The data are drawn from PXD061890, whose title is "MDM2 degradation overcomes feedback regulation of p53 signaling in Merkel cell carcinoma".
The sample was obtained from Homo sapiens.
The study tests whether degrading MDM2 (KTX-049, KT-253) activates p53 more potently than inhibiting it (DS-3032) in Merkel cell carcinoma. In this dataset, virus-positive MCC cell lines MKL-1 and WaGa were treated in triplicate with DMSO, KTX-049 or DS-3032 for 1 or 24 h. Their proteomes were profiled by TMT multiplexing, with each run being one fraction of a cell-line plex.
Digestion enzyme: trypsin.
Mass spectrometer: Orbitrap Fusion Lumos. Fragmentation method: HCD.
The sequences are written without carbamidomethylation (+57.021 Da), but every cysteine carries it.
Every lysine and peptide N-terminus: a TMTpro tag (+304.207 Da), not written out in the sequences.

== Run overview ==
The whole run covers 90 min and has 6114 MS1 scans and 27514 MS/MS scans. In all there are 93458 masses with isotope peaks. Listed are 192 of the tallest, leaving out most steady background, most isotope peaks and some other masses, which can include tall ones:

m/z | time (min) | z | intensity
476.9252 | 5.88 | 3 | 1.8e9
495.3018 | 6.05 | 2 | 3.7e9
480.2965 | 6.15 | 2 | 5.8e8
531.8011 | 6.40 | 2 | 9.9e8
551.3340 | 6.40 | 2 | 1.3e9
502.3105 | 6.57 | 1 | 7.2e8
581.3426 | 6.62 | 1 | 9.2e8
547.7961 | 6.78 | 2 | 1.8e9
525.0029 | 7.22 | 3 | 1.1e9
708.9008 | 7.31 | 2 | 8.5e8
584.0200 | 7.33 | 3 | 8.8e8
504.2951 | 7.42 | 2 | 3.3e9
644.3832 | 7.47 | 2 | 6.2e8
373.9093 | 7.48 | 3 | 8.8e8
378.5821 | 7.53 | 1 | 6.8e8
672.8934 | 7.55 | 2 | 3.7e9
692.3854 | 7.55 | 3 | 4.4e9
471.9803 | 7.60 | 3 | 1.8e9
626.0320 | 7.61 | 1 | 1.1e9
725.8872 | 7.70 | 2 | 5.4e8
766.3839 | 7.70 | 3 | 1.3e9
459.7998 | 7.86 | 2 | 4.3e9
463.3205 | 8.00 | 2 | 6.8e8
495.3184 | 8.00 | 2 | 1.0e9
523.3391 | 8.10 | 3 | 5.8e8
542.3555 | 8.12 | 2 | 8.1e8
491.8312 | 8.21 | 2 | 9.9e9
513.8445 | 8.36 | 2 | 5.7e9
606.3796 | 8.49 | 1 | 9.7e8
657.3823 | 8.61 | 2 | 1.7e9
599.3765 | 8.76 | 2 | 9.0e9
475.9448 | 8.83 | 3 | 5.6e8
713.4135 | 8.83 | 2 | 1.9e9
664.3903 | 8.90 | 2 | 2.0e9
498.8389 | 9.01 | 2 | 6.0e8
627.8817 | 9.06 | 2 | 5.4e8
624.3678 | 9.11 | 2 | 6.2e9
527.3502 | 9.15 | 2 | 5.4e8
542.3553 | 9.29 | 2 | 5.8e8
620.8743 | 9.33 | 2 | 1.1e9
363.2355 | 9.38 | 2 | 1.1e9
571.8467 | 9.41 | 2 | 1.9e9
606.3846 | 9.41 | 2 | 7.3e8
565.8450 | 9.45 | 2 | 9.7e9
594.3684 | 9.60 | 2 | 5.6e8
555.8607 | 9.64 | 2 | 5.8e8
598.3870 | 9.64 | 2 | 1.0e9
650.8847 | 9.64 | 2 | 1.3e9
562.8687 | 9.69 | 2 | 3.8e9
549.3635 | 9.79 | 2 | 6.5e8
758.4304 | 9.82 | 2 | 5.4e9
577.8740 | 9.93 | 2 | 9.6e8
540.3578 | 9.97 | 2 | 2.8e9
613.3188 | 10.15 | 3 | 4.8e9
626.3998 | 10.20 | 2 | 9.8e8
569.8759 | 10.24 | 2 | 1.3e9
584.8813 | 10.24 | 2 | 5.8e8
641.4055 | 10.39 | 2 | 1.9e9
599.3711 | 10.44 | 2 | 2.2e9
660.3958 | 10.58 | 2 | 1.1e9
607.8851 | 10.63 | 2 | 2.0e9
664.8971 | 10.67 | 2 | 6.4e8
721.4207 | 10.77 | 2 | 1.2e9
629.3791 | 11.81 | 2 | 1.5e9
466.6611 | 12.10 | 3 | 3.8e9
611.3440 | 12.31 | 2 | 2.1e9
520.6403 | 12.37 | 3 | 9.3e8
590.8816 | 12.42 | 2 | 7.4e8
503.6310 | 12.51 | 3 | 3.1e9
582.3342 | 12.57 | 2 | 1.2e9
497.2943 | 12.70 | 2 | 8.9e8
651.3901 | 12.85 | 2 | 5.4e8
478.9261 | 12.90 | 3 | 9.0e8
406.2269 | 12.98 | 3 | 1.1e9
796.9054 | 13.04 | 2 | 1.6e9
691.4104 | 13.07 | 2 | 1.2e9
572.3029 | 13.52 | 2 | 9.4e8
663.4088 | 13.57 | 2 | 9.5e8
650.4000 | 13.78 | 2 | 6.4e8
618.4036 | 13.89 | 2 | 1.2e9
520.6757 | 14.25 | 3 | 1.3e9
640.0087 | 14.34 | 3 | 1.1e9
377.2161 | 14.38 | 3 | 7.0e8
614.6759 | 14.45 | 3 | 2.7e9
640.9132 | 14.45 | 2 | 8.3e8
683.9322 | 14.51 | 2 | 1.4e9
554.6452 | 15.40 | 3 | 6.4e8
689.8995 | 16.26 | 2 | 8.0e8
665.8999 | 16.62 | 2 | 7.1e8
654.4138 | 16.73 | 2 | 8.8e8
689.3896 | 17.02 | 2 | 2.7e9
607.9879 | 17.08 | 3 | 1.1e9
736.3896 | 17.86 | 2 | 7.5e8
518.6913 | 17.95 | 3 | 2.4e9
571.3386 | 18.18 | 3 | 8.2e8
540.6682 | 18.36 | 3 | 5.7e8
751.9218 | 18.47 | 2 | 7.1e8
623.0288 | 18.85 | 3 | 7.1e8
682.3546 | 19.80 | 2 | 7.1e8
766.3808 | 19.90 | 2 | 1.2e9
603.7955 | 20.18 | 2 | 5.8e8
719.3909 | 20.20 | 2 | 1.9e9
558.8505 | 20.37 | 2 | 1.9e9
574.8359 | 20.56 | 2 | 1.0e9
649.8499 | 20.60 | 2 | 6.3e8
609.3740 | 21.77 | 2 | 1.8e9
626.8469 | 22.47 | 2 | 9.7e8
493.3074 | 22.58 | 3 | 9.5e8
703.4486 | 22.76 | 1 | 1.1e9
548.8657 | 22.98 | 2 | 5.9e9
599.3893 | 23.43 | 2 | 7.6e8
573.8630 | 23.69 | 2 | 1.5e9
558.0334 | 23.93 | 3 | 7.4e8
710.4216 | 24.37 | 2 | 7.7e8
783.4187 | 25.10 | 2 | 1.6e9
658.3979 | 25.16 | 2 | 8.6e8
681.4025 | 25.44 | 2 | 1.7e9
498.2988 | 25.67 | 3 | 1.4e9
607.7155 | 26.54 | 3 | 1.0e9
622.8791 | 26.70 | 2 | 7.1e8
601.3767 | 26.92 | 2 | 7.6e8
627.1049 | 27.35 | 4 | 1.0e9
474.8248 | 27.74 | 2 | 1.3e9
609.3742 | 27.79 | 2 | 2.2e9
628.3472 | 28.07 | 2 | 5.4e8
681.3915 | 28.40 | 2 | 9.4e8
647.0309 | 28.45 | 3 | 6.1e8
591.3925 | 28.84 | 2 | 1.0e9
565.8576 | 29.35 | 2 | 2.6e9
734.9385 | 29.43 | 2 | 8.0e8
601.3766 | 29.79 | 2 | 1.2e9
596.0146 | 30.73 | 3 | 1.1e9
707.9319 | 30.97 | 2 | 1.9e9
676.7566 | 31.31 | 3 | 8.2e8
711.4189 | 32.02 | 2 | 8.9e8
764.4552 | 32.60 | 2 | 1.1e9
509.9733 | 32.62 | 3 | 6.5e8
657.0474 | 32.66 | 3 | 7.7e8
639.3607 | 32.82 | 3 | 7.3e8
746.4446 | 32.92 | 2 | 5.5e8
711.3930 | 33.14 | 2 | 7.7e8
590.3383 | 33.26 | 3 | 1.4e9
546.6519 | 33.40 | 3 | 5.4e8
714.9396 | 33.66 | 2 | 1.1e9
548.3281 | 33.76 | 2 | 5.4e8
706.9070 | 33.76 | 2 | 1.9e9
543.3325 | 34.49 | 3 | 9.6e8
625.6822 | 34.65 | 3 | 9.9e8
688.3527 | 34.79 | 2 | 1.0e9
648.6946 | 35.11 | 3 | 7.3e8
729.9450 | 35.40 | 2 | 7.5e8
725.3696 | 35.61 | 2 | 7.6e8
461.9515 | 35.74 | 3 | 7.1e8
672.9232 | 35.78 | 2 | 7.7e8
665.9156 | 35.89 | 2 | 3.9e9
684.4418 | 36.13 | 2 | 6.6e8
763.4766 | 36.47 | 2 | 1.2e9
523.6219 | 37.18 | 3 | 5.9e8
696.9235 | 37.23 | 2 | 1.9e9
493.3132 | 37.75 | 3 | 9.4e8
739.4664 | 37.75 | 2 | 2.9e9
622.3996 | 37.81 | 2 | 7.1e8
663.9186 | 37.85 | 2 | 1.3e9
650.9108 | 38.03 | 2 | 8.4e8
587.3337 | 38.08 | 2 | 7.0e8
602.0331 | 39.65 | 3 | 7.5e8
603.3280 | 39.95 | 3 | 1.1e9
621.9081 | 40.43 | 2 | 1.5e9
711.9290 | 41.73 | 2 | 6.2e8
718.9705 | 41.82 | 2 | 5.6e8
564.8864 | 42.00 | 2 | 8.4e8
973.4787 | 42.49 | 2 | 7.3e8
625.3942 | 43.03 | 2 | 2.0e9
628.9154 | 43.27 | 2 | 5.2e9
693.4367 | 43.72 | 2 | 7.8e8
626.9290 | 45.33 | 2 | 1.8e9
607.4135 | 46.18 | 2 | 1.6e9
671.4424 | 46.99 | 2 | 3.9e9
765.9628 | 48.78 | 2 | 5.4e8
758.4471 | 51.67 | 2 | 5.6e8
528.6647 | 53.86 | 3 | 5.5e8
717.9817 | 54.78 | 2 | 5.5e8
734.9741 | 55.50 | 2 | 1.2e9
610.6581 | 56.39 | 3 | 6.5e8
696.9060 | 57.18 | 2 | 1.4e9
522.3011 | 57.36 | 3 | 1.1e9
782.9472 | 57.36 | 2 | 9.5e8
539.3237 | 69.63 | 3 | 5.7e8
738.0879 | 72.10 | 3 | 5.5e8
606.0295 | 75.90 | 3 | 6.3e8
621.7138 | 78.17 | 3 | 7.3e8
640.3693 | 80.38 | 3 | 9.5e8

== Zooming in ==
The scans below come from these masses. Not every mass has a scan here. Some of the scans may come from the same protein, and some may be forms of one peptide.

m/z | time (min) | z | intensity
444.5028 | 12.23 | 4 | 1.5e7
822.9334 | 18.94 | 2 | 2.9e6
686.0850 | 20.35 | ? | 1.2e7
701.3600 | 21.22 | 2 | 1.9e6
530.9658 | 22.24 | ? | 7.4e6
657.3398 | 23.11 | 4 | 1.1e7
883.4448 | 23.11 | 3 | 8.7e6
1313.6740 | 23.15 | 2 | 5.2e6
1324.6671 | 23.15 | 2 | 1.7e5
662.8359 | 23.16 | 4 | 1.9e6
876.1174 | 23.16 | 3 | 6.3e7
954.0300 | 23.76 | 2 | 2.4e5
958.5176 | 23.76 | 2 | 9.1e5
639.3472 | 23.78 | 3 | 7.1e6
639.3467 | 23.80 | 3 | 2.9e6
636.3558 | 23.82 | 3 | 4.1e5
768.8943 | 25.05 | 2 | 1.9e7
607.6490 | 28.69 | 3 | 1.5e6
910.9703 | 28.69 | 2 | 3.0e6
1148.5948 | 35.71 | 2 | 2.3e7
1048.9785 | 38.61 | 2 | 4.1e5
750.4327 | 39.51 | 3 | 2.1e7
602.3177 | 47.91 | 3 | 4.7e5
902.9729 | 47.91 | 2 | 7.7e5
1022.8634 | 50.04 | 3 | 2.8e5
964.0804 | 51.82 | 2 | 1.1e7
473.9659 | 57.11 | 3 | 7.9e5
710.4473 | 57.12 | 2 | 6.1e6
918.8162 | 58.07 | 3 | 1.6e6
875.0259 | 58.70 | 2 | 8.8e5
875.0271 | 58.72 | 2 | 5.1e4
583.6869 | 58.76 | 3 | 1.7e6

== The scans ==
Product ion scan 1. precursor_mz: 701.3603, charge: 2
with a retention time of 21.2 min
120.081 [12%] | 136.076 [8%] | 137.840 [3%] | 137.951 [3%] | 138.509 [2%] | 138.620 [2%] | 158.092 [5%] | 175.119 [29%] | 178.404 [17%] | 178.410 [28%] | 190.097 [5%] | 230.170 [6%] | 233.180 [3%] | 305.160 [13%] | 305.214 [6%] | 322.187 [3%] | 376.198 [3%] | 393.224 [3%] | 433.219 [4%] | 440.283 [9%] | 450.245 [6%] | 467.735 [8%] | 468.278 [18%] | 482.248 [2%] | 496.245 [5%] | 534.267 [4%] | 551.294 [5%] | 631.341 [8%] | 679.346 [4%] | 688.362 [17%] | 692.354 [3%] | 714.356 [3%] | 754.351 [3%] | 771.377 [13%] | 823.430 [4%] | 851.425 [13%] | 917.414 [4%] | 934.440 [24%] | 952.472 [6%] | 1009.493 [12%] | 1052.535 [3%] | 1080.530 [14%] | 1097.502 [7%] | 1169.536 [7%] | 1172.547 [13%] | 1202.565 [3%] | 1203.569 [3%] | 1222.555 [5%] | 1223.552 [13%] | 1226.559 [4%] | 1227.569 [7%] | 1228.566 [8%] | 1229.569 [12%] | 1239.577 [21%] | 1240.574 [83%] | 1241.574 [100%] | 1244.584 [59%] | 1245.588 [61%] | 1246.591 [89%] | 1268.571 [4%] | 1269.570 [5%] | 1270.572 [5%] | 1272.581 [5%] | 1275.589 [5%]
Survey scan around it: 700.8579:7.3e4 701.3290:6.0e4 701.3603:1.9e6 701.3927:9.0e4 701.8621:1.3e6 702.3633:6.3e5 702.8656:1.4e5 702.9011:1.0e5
Possible peptides:
  YYGYTGAFR (0.99)
Protein: Serotransferrin (TF, Q29443, Bos taurus) (or a close relative), a common contaminant
Marked peaks:
ion	m/z
immonium F	120.081
immonium Y	136.076
y1-NH3	158.092
y1	175.119
y2-NH3	305.160
intact tag	305.214
y2	322.187
y3-NH3	376.198
y3	393.224
y4-NH3	433.219
a1	440.283
y4	450.245
b1	468.278
y5-NH3	534.267
y5	551.294
b2	631.341
b3	688.362
precursor-H2O 2+	692.354
y6	714.356
y7-NH3	754.351
y7	771.377
a4	823.430
b4	851.425
y8-NH3	917.414
y8	934.440
b5	952.472
b6	1009.493
a7	1052.535
b7	1080.530

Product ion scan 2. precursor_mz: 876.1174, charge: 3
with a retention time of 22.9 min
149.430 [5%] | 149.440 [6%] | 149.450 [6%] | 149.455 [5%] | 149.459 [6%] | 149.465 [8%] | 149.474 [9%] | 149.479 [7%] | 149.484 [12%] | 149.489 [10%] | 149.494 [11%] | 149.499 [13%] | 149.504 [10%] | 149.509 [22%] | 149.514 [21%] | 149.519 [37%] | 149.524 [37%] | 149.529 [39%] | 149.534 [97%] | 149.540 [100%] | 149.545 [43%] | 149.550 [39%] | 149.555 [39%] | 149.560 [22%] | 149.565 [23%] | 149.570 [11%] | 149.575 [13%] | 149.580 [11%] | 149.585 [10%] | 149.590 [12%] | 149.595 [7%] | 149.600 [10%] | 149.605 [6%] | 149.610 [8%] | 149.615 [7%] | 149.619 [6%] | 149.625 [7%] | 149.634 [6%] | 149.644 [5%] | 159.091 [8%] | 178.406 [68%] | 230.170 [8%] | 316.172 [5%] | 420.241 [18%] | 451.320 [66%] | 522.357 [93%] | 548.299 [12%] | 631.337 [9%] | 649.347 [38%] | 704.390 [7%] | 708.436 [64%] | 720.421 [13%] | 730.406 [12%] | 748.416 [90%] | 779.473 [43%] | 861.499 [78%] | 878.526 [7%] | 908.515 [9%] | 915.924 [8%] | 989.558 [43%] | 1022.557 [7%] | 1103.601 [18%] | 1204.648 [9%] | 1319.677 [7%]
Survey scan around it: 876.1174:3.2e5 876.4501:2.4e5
Possible peptides:
  DQTVIQNTDGNNNEAWAK (0.99)
Protein: Serotransferrin (TF, Q29443, Bos taurus), a common contaminant
Marked peaks:
ion	m/z
immonium W	159.091
b1	420.241
y1	451.320
y2	522.357
b2	548.299
b3-H2O	631.337
b3	649.347
y3	708.436
a4	720.421
b4-H2O	730.406
b4	748.416
y4	779.473
b5	861.499
y5	908.515
b6	989.558
y6	1022.557
b7	1103.601
b8	1204.648
b9	1319.677

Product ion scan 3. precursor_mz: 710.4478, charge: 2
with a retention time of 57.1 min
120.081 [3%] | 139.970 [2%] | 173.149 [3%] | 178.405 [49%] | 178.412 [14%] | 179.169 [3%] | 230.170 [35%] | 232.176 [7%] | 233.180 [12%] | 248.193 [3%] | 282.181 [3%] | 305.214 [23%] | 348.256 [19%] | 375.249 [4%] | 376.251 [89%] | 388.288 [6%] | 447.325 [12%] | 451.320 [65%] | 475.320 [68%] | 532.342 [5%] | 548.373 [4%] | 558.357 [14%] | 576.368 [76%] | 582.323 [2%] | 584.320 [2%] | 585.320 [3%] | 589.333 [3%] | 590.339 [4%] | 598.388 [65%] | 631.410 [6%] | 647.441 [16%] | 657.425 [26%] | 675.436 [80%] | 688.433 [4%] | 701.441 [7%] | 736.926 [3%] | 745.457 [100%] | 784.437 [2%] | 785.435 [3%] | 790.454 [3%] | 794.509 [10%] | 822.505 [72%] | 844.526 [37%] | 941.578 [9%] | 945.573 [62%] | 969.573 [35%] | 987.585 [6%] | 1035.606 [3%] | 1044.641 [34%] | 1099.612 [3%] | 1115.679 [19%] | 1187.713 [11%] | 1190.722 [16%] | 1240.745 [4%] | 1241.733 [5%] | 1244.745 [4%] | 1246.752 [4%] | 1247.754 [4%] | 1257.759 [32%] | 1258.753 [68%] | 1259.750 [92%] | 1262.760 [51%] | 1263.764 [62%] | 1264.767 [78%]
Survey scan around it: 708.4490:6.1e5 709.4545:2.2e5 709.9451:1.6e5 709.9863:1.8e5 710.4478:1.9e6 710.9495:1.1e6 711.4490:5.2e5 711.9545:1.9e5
Possible peptides:
  AVTVFFK (0.99)
Protein: Monocarboxylate transporter 2 (SLC16A7, O60669)
Marked peaks:
ion	m/z
immonium F	120.081
intact tag	305.214
a1	348.256
b1	376.251
a2	447.325
y1	451.320
b2	475.320
a3	548.373
b3-H2O	558.357
b3	576.368
y2	598.388
a4	647.441
b4-H2O	657.425
b4	675.436
precursor-H2O 2+	701.441
y3	745.457
a5	794.509
b5	822.505
y4	844.526
a6	941.578
y5	945.573
b6	969.573
y6	1044.641

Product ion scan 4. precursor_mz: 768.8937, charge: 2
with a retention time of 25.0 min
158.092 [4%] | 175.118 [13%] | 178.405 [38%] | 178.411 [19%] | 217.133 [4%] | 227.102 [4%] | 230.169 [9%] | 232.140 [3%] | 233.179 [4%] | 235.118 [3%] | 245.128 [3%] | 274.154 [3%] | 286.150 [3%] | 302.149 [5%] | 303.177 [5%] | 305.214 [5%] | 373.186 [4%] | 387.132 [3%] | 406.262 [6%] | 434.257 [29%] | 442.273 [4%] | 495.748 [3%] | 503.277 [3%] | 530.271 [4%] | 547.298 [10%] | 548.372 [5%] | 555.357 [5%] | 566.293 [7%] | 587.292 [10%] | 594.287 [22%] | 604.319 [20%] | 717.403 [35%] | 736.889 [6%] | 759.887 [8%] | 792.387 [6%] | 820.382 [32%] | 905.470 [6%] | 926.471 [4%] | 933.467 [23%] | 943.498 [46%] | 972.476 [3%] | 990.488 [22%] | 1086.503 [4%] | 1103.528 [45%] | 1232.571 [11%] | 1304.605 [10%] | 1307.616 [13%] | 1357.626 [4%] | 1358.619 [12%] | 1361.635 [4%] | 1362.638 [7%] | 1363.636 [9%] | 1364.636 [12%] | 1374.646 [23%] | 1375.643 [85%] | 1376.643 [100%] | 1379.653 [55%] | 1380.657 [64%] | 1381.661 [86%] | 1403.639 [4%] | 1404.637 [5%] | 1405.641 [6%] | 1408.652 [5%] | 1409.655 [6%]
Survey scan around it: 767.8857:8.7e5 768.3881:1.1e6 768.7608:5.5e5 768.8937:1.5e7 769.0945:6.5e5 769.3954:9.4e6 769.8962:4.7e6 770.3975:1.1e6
Possible peptides:
  ECPEIGPFAGR (0.99)
Protein: Biorientation of chromosomes in cell division protein 1-like 1 (BOD1L1, Q8NFC6)
Marked peaks:
ion	m/z
y1-NH3	158.092
y1	175.118
y2	232.140
y5 2+	274.154
y3-NH3	286.150
GPF internal	302.149
y3	303.177
intact tag	305.214
GPFA internal	373.186
CPE internal	387.132
a1	406.262
b1	434.257
y5-NH3	530.271
y5	547.298
a2	566.293
y6-NH3	587.292
b2	594.287
y6	604.319
y7	717.403
precursor-H2O 2+	759.887
a4	792.387
b4	820.382
a5	905.470
y9-NH3	926.471
b5	933.467
y9	943.498
b6-H2O	972.476
b6	990.488
y10-NH3	1086.503
y10	1103.528

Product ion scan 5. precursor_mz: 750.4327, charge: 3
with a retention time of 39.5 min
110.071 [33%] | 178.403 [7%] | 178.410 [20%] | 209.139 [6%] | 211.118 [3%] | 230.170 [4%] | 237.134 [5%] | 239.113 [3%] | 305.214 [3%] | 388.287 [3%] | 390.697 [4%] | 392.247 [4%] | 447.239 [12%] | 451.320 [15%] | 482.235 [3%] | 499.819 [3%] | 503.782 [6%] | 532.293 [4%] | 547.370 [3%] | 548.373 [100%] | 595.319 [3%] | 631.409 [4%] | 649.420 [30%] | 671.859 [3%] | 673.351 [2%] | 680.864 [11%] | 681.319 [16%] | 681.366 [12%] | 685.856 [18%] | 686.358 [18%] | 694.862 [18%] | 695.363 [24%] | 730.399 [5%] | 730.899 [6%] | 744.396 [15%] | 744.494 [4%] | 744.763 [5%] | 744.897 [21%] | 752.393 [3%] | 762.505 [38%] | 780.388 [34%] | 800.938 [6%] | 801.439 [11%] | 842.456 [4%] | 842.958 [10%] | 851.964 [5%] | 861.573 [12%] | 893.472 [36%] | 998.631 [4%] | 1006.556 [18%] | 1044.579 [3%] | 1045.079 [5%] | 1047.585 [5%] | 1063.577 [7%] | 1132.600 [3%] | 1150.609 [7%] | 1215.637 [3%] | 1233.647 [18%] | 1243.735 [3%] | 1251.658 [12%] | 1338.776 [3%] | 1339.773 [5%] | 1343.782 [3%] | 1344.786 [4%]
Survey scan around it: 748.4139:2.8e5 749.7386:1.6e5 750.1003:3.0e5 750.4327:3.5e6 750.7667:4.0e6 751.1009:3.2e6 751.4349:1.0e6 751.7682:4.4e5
Possible peptides:
  SCEVIIGSTHVLTPK (0.99)
Protein: Syntaxin-binding protein 3 (STXBP3, O00186)
Marked peaks:
ion	m/z
immonium H	110.071
HV-CO internal	209.139
TH-CO internal	211.118
HV internal	237.134
TH internal	239.113
intact tag	305.214
b1	392.247
y1	451.320
y6 2+	499.819
y2	548.373
y3-H2O	631.409
y3	649.420
b3	681.319
b10-H2O 2+	685.856
b10-H2O 2+ M+1	686.358
b10 2+	694.862
b10 2+ M+1	695.363
b11 2+	744.396
y4-H2O	744.494
precursor-NH3 3+	744.763
b11 2+ M+1	744.897
a4	752.393
y4	762.505
b4	780.388
b12 2+	800.938
b12 2+ M+1	801.439
b13-H2O 2+	842.456
y5	861.573
b5	893.472
y6	998.631
b6	1006.556
b7	1063.577
b8-H2O	1132.600
b8	1150.609
b9-H2O	1233.647
y9	1243.735
b9	1251.658

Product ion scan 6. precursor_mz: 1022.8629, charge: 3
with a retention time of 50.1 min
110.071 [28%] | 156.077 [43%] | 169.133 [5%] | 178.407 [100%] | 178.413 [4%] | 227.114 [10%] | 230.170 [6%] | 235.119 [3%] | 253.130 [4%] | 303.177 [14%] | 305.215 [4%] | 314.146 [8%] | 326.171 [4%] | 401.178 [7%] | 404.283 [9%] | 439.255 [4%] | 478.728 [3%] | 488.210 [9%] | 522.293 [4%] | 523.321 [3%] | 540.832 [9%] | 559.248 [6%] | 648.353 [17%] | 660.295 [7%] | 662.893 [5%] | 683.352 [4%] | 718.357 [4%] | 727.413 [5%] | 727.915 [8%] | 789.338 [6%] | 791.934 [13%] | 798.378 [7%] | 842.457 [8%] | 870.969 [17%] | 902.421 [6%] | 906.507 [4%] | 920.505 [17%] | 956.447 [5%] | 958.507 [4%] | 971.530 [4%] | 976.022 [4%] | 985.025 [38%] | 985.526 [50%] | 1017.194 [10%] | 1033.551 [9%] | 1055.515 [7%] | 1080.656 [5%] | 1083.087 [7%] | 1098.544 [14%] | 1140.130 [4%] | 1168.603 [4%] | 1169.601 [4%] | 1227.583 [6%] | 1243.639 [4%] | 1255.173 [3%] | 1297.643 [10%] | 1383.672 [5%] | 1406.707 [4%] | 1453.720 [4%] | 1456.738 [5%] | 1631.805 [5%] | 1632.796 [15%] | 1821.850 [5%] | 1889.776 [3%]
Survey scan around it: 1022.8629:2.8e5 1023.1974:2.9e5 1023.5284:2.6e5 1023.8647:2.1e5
Possible peptides:
  VEDKPFEETGVEPVLETASSSAH (0.99)
Protein: Biorientation of chromosomes in cell division protein 1-like 1 (BOD1L1, Q8NFC6)
Marked peaks:
ion	m/z
immonium H	110.071
y1	156.077
y2	227.114
intact tag	305.215
y3	314.146
VEP internal	326.171
y4	401.178
b1	404.283
EPVL internal	439.255
y5	488.210
b4 2+	540.832
y6	559.248
b3	648.353
y7	660.295
b6 2+	662.893
b7 2+	727.413
b7 2+ M+1	727.915
y8	789.338
b8 2+	791.934
y16-H2O 2+	798.378
b9 2+	842.457
b10 2+	870.969
y9	902.421
b11 2+	920.505
b12-H2O 2+	976.022
b12 2+	985.025
b12 2+ M+1	985.526
precursor-NH3 3+	1017.194
b13 2+	1033.551
b4	1080.656
b14 2+	1083.087
y11	1098.544
y12	1227.583
y14	1383.672

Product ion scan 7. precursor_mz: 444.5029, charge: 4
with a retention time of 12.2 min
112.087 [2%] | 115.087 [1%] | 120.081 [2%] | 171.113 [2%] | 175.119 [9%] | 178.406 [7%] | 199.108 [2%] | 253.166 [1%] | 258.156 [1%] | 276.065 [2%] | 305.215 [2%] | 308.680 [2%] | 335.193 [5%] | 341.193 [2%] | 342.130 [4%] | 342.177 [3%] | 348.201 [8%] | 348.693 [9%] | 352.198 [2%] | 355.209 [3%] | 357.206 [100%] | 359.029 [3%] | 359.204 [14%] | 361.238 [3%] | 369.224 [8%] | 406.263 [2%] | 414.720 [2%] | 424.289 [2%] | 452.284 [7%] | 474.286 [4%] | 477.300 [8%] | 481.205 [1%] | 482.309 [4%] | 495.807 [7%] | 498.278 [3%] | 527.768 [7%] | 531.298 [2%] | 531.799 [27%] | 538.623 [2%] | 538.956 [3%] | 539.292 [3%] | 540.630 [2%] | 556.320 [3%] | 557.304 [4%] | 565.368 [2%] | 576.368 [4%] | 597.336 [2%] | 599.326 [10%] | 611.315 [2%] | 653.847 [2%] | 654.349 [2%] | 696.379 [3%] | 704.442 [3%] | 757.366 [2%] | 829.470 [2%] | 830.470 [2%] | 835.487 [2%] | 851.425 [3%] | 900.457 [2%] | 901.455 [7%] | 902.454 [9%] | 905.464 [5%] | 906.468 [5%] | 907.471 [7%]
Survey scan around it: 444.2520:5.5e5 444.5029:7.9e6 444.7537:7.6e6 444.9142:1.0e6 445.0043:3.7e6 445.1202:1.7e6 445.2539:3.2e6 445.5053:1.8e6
Possible peptides:
  FLRPEDPTRPSR (0.99)
Protein: Phosphoribosylformylglycinamidine synthase (PFAS, O15067)
Marked peaks:
ion	m/z
immonium R-NH3	112.087
immonium F	120.081
PT-CO internal	171.113
y1	175.119
PT internal	199.108
y4 2+	258.156
intact tag	305.215
y5 2+	308.680
y3-H2O	341.193
PED internal	342.130
y3-NH3	342.177
y6-H2O 2+	348.201
y6-NH3 2+	348.693
PTR internal	355.209
y6 2+	357.206
y3	359.204
b3 2+	361.238
y7 2+	414.720
a1	424.289
b1	452.284
b5 2+	474.286
y4-NH3	498.278
y9 2+	527.768
b6 2+	531.799
PTRPS internal	539.292
b2	565.368
y5-NH3	599.326
y11-NH3 2+	653.847
y11-NH3 2+ M+1	654.349
y6-NH3	696.379
b3-NH3	704.442

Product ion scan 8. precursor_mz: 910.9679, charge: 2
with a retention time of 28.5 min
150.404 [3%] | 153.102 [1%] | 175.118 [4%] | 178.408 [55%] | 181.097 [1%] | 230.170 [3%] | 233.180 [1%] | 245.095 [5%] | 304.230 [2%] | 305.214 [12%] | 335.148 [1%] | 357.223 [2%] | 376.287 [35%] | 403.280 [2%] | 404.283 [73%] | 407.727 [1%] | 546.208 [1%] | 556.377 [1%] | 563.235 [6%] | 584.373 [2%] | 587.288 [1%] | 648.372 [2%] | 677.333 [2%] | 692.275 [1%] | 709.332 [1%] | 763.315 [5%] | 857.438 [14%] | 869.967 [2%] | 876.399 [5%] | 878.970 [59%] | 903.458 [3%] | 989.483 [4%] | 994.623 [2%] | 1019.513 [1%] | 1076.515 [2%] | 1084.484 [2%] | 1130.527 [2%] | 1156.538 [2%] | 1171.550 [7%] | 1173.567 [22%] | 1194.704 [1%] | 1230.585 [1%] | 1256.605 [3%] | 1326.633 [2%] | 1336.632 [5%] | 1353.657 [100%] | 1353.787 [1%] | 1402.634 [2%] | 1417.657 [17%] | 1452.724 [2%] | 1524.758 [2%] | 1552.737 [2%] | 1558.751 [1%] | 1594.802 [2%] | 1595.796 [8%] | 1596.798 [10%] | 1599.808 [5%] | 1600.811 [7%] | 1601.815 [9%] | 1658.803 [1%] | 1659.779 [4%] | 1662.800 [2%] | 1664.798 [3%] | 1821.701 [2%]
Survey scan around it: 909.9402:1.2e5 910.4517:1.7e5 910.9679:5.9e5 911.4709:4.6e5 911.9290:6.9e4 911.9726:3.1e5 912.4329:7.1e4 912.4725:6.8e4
Possible peptides:
  VPM(ox)PSLIAENNCR (0.99)
Protein: Biorientation of chromosomes in cell division protein 1-like 1 (BOD1L1, Q8NFC6)
Marked peaks:
ion	m/z
y1	175.118
intact tag	305.214
y2	335.148
a1	376.287
b1	404.283
y4-NH3	546.208
y4	563.235
b3-CH4SO	584.373
y10 2+	587.288
b3	648.372
y12-CH4SO 2+	677.333
y5	692.275
y12 2+	709.332
y6	763.315
y7	876.399
precursor-CH4SO 2+	878.970
y8	989.483
b7-CH4SO	994.623
y9	1076.515
y10-NH3	1156.538
y10	1173.567
b9-CH4SO	1194.704
y11-CH4SO	1256.605
y12-CH4SO	1353.657
y12	1417.657

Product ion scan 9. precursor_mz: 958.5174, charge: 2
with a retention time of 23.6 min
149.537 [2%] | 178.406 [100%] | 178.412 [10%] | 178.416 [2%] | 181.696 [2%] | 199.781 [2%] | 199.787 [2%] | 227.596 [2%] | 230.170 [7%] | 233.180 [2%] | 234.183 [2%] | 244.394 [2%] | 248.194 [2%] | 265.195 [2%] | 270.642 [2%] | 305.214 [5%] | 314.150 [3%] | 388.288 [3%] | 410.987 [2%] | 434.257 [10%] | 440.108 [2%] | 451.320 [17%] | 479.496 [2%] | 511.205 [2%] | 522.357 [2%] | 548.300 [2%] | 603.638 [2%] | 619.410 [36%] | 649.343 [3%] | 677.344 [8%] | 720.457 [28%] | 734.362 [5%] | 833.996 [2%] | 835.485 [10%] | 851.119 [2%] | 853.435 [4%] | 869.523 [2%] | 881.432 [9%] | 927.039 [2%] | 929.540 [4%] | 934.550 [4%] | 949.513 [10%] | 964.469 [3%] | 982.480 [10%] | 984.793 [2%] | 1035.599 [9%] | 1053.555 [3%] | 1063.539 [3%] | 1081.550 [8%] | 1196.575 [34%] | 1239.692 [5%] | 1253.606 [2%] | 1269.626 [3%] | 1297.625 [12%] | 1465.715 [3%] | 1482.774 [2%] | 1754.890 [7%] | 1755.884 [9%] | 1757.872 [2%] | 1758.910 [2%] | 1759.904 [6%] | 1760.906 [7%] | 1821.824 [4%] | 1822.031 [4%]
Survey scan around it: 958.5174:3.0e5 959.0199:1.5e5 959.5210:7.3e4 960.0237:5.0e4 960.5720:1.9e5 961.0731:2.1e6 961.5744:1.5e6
Possible peptides:
  EGGEGFTVDTPAK (0.99)
Protein: Biorientation of chromosomes in cell division protein 1-like 1 (BOD1L1, Q8NFC6)
Marked peaks:
ion	m/z
intact tag	305.214
b1	434.257
y1	451.320
y2	522.357
b3	548.300
y3	619.410
a4	649.343
b4	677.344
y4	720.457
b5	734.362
y5	835.485
a6	853.435
b6	881.432
y6	934.550
precursor-H2O 2+	949.513
b7-H2O	964.469
b7	982.480
y7	1035.599
a8	1053.555
b8-H2O	1063.539
b8	1081.550
b9	1196.575
y9	1239.692
a10	1269.626
b10	1297.625
b12	1465.715
y12	1482.774

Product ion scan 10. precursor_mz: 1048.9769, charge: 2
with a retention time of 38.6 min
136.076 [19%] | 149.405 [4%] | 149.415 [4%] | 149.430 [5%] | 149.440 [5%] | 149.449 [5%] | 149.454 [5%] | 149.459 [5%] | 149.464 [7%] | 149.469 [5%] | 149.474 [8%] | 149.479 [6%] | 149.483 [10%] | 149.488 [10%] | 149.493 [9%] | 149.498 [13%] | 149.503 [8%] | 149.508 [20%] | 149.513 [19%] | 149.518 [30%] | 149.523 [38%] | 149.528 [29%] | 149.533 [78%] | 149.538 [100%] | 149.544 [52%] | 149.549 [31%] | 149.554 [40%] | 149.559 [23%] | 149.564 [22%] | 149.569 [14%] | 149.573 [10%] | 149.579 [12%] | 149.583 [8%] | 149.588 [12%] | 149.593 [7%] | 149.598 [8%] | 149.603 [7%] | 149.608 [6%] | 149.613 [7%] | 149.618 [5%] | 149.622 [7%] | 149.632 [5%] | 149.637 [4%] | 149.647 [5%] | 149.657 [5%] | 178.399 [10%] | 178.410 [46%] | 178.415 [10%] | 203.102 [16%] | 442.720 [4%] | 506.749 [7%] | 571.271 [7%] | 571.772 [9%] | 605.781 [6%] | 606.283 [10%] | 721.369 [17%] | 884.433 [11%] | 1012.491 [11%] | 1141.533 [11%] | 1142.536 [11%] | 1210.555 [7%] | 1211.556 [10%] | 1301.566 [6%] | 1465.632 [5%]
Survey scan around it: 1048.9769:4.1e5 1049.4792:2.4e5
Possible peptides:
  SVDDYQECYLAM(ox)VPS (0.80)
Protein: Serotransferrin (TF, Q29443, Bos taurus), a common contaminant, if the peptide is right
Marked peaks:
ion	m/z
immonium Y	136.076
y2	203.102
b4	721.369
b5	884.433
b6	1012.491
b7	1141.533
b7 M+1	1142.536
b8	1301.566

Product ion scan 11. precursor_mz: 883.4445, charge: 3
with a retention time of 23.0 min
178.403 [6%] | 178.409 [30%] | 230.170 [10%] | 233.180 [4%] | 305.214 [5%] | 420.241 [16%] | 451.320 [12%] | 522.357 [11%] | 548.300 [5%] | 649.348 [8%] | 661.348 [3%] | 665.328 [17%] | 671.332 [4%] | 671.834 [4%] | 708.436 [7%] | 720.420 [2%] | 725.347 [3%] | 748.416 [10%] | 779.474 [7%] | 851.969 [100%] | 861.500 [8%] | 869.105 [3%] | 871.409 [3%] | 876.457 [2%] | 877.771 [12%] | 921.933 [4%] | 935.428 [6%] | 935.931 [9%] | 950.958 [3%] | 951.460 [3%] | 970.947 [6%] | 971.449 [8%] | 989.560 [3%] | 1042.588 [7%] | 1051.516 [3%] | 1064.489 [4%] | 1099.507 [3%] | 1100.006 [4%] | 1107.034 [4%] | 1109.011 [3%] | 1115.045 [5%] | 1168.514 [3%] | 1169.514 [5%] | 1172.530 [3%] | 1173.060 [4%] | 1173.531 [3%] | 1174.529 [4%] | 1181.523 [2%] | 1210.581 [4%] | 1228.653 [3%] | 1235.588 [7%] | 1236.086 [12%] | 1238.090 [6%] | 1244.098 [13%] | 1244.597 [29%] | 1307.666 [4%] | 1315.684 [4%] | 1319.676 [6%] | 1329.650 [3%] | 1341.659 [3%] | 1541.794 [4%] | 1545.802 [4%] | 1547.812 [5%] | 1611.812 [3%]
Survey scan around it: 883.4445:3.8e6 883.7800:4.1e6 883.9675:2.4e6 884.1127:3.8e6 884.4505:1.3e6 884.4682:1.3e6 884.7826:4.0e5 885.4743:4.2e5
Against scan 2, the neutral mass is about 21.98 Da heavier. The peaks in common include that scan's b3, b4, b5, b6, y1, y2, y3 and y4. Moved by the same mass: that scan's b9 to 1341.659.
Possible peptides:
  DQTVIQNTDGNNNEAWAK and a sodium ion in place of a proton (+21.982 Da), position not fixed by the fragments (0.90)
Protein: Serotransferrin (TF, Q29443, Bos taurus), a common contaminant
Marked peaks:
ion	m/z
intact tag	305.214
b1	420.241
y1	451.320
y2	522.357
b2	548.300
b3	649.348
y3	708.436
a4	720.420
b4	748.416
y4	779.474
b5	861.500
precursor-NH3 3+	877.771
y14 2+	950.958
y14 2+ M+1	951.460
b6	989.560
y17 2+	1115.045
y9	1307.666
b9	1341.659

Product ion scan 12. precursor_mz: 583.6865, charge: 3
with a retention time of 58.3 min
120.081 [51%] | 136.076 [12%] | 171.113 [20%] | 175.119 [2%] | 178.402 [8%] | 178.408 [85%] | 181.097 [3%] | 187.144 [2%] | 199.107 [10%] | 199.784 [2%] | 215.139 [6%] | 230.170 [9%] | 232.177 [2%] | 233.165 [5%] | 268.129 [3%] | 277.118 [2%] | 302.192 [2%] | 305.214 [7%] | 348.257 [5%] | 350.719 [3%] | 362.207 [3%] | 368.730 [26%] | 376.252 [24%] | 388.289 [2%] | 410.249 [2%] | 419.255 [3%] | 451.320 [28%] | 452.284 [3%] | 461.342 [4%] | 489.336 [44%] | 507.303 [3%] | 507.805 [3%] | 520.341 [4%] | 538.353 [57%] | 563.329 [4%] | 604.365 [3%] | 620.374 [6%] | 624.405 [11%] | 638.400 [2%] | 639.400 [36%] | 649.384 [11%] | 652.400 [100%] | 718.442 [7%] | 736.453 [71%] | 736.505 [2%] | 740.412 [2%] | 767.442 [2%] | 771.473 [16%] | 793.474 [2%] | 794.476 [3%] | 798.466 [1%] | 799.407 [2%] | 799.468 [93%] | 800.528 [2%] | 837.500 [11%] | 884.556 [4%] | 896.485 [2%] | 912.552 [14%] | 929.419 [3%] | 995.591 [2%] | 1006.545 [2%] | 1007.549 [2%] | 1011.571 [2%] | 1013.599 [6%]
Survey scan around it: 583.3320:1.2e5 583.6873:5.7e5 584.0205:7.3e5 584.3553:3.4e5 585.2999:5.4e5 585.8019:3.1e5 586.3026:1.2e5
Possible peptides:
  ALYFITPTSK (0.99)
Protein: Syntaxin-binding protein 3 (STXBP3, O00186)
Marked peaks:
ion	m/z
immonium F	120.081
immonium Y	136.076
TP-CO internal	171.113
TP-H2O internal	181.097
IT-CO internal	187.144
TP internal	199.107
IT internal	215.139
intact tag	305.214
a1	348.257
FIT internal	362.207
y4 2+	368.730
b1	376.252
y5-H2O 2+	410.249
y5 2+	419.255
y1	451.320
a2	461.342
b2	489.336
y2-H2O	520.341
y2	538.353
a3	624.405
y3	639.400
b3	652.400
y4-H2O	718.442
y4	736.453
a4	771.473
b4	799.468
y5	837.500
a5	884.556
b5	912.552
b6-H2O	995.591
b6	1013.599

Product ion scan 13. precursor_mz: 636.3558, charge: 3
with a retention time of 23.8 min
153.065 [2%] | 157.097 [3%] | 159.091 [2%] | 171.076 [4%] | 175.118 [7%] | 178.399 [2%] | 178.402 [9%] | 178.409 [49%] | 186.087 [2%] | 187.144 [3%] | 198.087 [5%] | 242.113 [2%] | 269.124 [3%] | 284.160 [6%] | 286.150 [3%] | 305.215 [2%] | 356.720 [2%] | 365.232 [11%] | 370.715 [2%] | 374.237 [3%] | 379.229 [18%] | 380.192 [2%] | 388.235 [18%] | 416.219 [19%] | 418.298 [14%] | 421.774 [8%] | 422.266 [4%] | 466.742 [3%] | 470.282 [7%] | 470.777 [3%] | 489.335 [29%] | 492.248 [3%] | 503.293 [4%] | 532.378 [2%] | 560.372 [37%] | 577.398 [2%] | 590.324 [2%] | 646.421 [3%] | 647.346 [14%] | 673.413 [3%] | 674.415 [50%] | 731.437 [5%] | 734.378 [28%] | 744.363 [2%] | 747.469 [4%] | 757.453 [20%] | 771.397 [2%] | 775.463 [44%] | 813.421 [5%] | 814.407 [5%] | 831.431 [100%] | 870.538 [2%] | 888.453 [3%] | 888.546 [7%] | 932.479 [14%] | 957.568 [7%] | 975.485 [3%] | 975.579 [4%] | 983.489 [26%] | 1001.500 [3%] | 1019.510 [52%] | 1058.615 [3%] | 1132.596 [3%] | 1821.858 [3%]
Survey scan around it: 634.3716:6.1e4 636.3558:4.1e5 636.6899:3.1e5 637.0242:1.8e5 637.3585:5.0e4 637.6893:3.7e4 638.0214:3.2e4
Possible peptides:
  LAANTLSTPSGSSLQR (0.99)
Protein: Biorientation of chromosomes in cell division protein 1-like 1 (BOD1L1, Q8NFC6)
Marked peaks:
ion	m/z
y1	175.118
AN internal	186.087
PSG internal	242.113
y2-NH3	286.150
intact tag	305.215
y8 2+	416.219
b1	418.298
y9 2+	466.742
b2	489.335
y4	503.293
a3	532.378
b3	560.372
y5	590.324
a4	646.421
y6	647.346
b4	674.415
y7	734.378
a5	747.469
b5-H2O	757.453
b5	775.463
y8-H2O	813.421
y8-NH3	814.407
y8	831.431
b6-H2O	870.538
b6	888.546
y9	932.479
b7-H2O	957.568
b7	975.579
y10-H2O	1001.500
y10	1019.510
b8-H2O	1058.615
y11	1132.596

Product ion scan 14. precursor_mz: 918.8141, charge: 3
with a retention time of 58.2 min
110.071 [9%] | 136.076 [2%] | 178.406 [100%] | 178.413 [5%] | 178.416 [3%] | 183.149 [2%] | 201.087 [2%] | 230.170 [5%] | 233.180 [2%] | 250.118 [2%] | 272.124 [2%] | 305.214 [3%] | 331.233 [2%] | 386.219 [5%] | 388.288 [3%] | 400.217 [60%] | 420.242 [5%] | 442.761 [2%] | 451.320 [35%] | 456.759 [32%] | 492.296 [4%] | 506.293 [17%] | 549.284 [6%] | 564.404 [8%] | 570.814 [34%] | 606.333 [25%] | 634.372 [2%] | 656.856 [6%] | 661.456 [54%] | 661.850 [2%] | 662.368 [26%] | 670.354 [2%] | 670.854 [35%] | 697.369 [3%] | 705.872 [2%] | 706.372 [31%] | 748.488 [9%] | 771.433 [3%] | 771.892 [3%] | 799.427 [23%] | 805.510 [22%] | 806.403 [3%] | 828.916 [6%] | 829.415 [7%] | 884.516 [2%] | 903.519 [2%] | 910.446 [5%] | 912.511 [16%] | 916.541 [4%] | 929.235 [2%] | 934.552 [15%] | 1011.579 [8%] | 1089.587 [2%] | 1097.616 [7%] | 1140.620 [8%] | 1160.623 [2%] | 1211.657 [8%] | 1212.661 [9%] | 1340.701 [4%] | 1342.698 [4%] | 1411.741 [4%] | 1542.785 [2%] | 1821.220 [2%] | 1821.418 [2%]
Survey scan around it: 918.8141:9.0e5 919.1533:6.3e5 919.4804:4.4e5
Possible peptides: unknown

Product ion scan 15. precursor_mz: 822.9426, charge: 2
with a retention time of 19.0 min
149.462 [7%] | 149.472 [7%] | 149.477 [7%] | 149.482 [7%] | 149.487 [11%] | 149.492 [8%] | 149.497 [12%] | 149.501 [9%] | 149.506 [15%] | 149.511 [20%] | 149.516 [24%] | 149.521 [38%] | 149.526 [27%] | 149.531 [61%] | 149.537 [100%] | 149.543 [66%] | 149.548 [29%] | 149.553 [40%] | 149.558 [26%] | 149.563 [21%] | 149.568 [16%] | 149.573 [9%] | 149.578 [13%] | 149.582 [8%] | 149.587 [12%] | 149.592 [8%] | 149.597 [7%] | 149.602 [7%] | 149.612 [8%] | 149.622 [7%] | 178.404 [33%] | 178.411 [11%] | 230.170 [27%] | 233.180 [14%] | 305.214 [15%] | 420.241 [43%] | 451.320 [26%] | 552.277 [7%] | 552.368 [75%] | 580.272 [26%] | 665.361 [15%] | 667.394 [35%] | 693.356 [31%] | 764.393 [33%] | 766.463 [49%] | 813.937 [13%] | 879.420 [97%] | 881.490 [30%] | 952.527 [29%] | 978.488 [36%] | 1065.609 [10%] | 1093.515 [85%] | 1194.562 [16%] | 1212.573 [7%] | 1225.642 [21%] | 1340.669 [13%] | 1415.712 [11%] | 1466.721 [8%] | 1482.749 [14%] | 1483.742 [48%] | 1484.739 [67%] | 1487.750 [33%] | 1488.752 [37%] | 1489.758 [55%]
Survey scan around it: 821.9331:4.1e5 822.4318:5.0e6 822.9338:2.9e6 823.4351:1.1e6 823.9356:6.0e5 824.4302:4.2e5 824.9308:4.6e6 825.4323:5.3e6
Possible peptides:
  DCLADVDTK (0.99)
Protein: Biorientation of chromosomes in cell division protein 1-like 1 (BOD1L1, Q8NFC6) (or a close relative)
Marked peaks:
ion	m/z
intact tag	305.214
b1	420.241
y1	451.320
a2	552.277
y2	552.368
b2	580.272
a3	665.361
y3	667.394
b3	693.356
b4	764.393
y4	766.463
precursor-H2O 2+	813.937
b5	879.420
y5	881.490
y6	952.527
b6	978.488
y7	1065.609
b7	1093.515
b8	1194.562
y8	1225.642

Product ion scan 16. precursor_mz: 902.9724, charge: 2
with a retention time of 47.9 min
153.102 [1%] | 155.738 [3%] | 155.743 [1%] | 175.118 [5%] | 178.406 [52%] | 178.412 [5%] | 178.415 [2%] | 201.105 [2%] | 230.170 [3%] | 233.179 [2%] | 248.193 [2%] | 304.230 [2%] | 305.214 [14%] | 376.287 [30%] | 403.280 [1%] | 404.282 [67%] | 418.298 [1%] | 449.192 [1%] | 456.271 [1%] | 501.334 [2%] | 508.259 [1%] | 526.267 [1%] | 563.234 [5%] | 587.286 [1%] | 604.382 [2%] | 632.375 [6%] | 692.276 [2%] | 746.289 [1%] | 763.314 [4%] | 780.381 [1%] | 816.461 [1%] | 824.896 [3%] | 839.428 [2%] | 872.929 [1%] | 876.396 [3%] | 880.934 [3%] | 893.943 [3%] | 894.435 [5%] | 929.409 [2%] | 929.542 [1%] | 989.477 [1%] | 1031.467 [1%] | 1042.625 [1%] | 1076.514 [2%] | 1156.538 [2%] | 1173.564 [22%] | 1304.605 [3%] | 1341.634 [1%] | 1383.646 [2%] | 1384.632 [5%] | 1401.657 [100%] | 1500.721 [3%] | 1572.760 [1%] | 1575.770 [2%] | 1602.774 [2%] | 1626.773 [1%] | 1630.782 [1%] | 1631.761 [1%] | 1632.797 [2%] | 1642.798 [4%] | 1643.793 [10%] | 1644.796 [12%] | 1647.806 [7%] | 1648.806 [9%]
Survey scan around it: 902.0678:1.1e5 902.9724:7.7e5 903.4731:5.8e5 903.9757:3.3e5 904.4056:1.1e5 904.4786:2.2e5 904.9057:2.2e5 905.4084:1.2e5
Against scan 8, this peptide measures about 15.99 Da lighter. The peaks in common include scan 8's y4, y5, y6, y7, y8, y9, y10 and y10 2+. Moved by the same mass: that scan's b3 to 632.375, y12 to 1401.657.
Possible peptides:
  VPMPSLIAENNCR (0.99)
Protein: Biorientation of chromosomes in cell division protein 1-like 1 (BOD1L1, Q8NFC6)
Marked peaks:
ion	m/z
y1	175.118
intact tag	305.214
a1	376.287
b1	404.282
y3	449.192
b2	501.334
PMPSL internal	526.267
y4	563.234
y10 2+	587.286
a3	604.382
b3	632.375
y5	692.276
y6-NH3	746.289
y6	763.314
b5	816.461
y7	876.396
b6	929.542
y8	989.477
b7	1042.625
y9	1076.514
y10-NH3	1156.538
y10	1173.564
y11	1304.605
y12-H2O	1383.646
y12-NH3	1384.632
y12	1401.657

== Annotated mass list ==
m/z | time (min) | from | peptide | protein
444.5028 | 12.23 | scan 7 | FLRPEDPTRPSR | PFAS
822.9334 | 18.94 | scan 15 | DCLADVDTK | BOD1L1 (or a close relative)
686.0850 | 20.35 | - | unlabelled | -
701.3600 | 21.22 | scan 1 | YYGYTGAFR | TF of Bos taurus (or a close relative), a contaminant
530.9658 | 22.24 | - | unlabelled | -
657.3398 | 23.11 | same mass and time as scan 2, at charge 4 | DQTVIQNTDGNNNEAWAK | TF of Bos taurus, a contaminant
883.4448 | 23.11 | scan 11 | DQTVIQNTDGNNNEAWAK with a sodium ion in place of a proton (+21.982 Da); the site is not settled | TF of Bos taurus, a contaminant
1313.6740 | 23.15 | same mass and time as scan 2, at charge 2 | DQTVIQNTDGNNNEAWAK | TF of Bos taurus, a contaminant
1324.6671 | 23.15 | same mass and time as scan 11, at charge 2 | DQTVIQNTDGNNNEAWAK with a sodium ion in place of a proton (+21.982 Da); the site is not settled | TF of Bos taurus, a contaminant
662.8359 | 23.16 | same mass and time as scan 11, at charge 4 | DQTVIQNTDGNNNEAWAK and a sodium ion in place of a proton (+21.982 Da), position not fixed by the fragments | TF of Bos taurus, a contaminant
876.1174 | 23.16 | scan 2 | DQTVIQNTDGNNNEAWAK | TF of Bos taurus, a contaminant
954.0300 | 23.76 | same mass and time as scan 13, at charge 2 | LAANTLSTPSGSSLQR | BOD1L1
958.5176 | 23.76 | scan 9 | EGGEGFTVDTPAK | BOD1L1
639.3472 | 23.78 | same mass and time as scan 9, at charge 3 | EGGEGFTVDTPAK | BOD1L1
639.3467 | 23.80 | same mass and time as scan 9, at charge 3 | EGGEGFTVDTPAK | BOD1L1
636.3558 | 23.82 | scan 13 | LAANTLSTPSGSSLQR | BOD1L1
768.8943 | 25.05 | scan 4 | ECPEIGPFAGR | BOD1L1
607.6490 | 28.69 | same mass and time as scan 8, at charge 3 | VPM(ox)PSLIAENNCR | BOD1L1
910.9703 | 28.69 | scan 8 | VPM(ox)PSLIAENNCR | BOD1L1
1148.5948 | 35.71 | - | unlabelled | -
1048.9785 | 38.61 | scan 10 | SVDDYQECYLAM(ox)VPS (uncertain) | TF of Bos taurus, a contaminant, if the peptide is right
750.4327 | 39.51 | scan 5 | SCEVIIGSTHVLTPK | STXBP3
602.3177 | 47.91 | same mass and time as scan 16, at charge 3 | VPMPSLIAENNCR | BOD1L1
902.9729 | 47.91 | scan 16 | VPMPSLIAENNCR | BOD1L1
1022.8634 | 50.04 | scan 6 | VEDKPFEETGVEPVLETASSSAH | BOD1L1
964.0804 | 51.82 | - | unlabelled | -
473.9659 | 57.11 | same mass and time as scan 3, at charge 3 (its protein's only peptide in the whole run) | AVTVFFK | SLC16A7 (rests on one peptide)
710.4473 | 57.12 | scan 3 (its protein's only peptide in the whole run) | AVTVFFK | SLC16A7 (rests on one peptide)
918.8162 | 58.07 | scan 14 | unlabelled | -
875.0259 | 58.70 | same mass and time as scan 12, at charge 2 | ALYFITPTSK | STXBP3
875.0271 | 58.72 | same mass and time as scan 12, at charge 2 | ALYFITPTSK | STXBP3
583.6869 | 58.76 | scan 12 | ALYFITPTSK | STXBP3

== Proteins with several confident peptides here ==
- Scans 1, 2 and 11: 2 peptides of Serotransferrin (TF, Q29443, Bos taurus), a common contaminant. These scans cover residues 540-548 and 561-578 of its 704 residues. 1 of the peptides could also come from a close relative. Scan 10 may belong here too.
- Scans 4, 6, 8, 9, 13, 15 and 16: 6 peptides of Biorientation of chromosomes in cell division protein 1-like 1 (BOD1L1, Q8NFC6). These scans cover residues 73-81, 960-982, 1089-1104, 1345-1357, 2373-2385 and 2437-2447 of its 3051 residues. 1 of the peptides could also come from a close relative.
- Scans 5 and 12: 2 peptides of Syntaxin-binding protein 3 (STXBP3, O00186). These scans cover residues 77-86 and 556-570 of its 592 residues.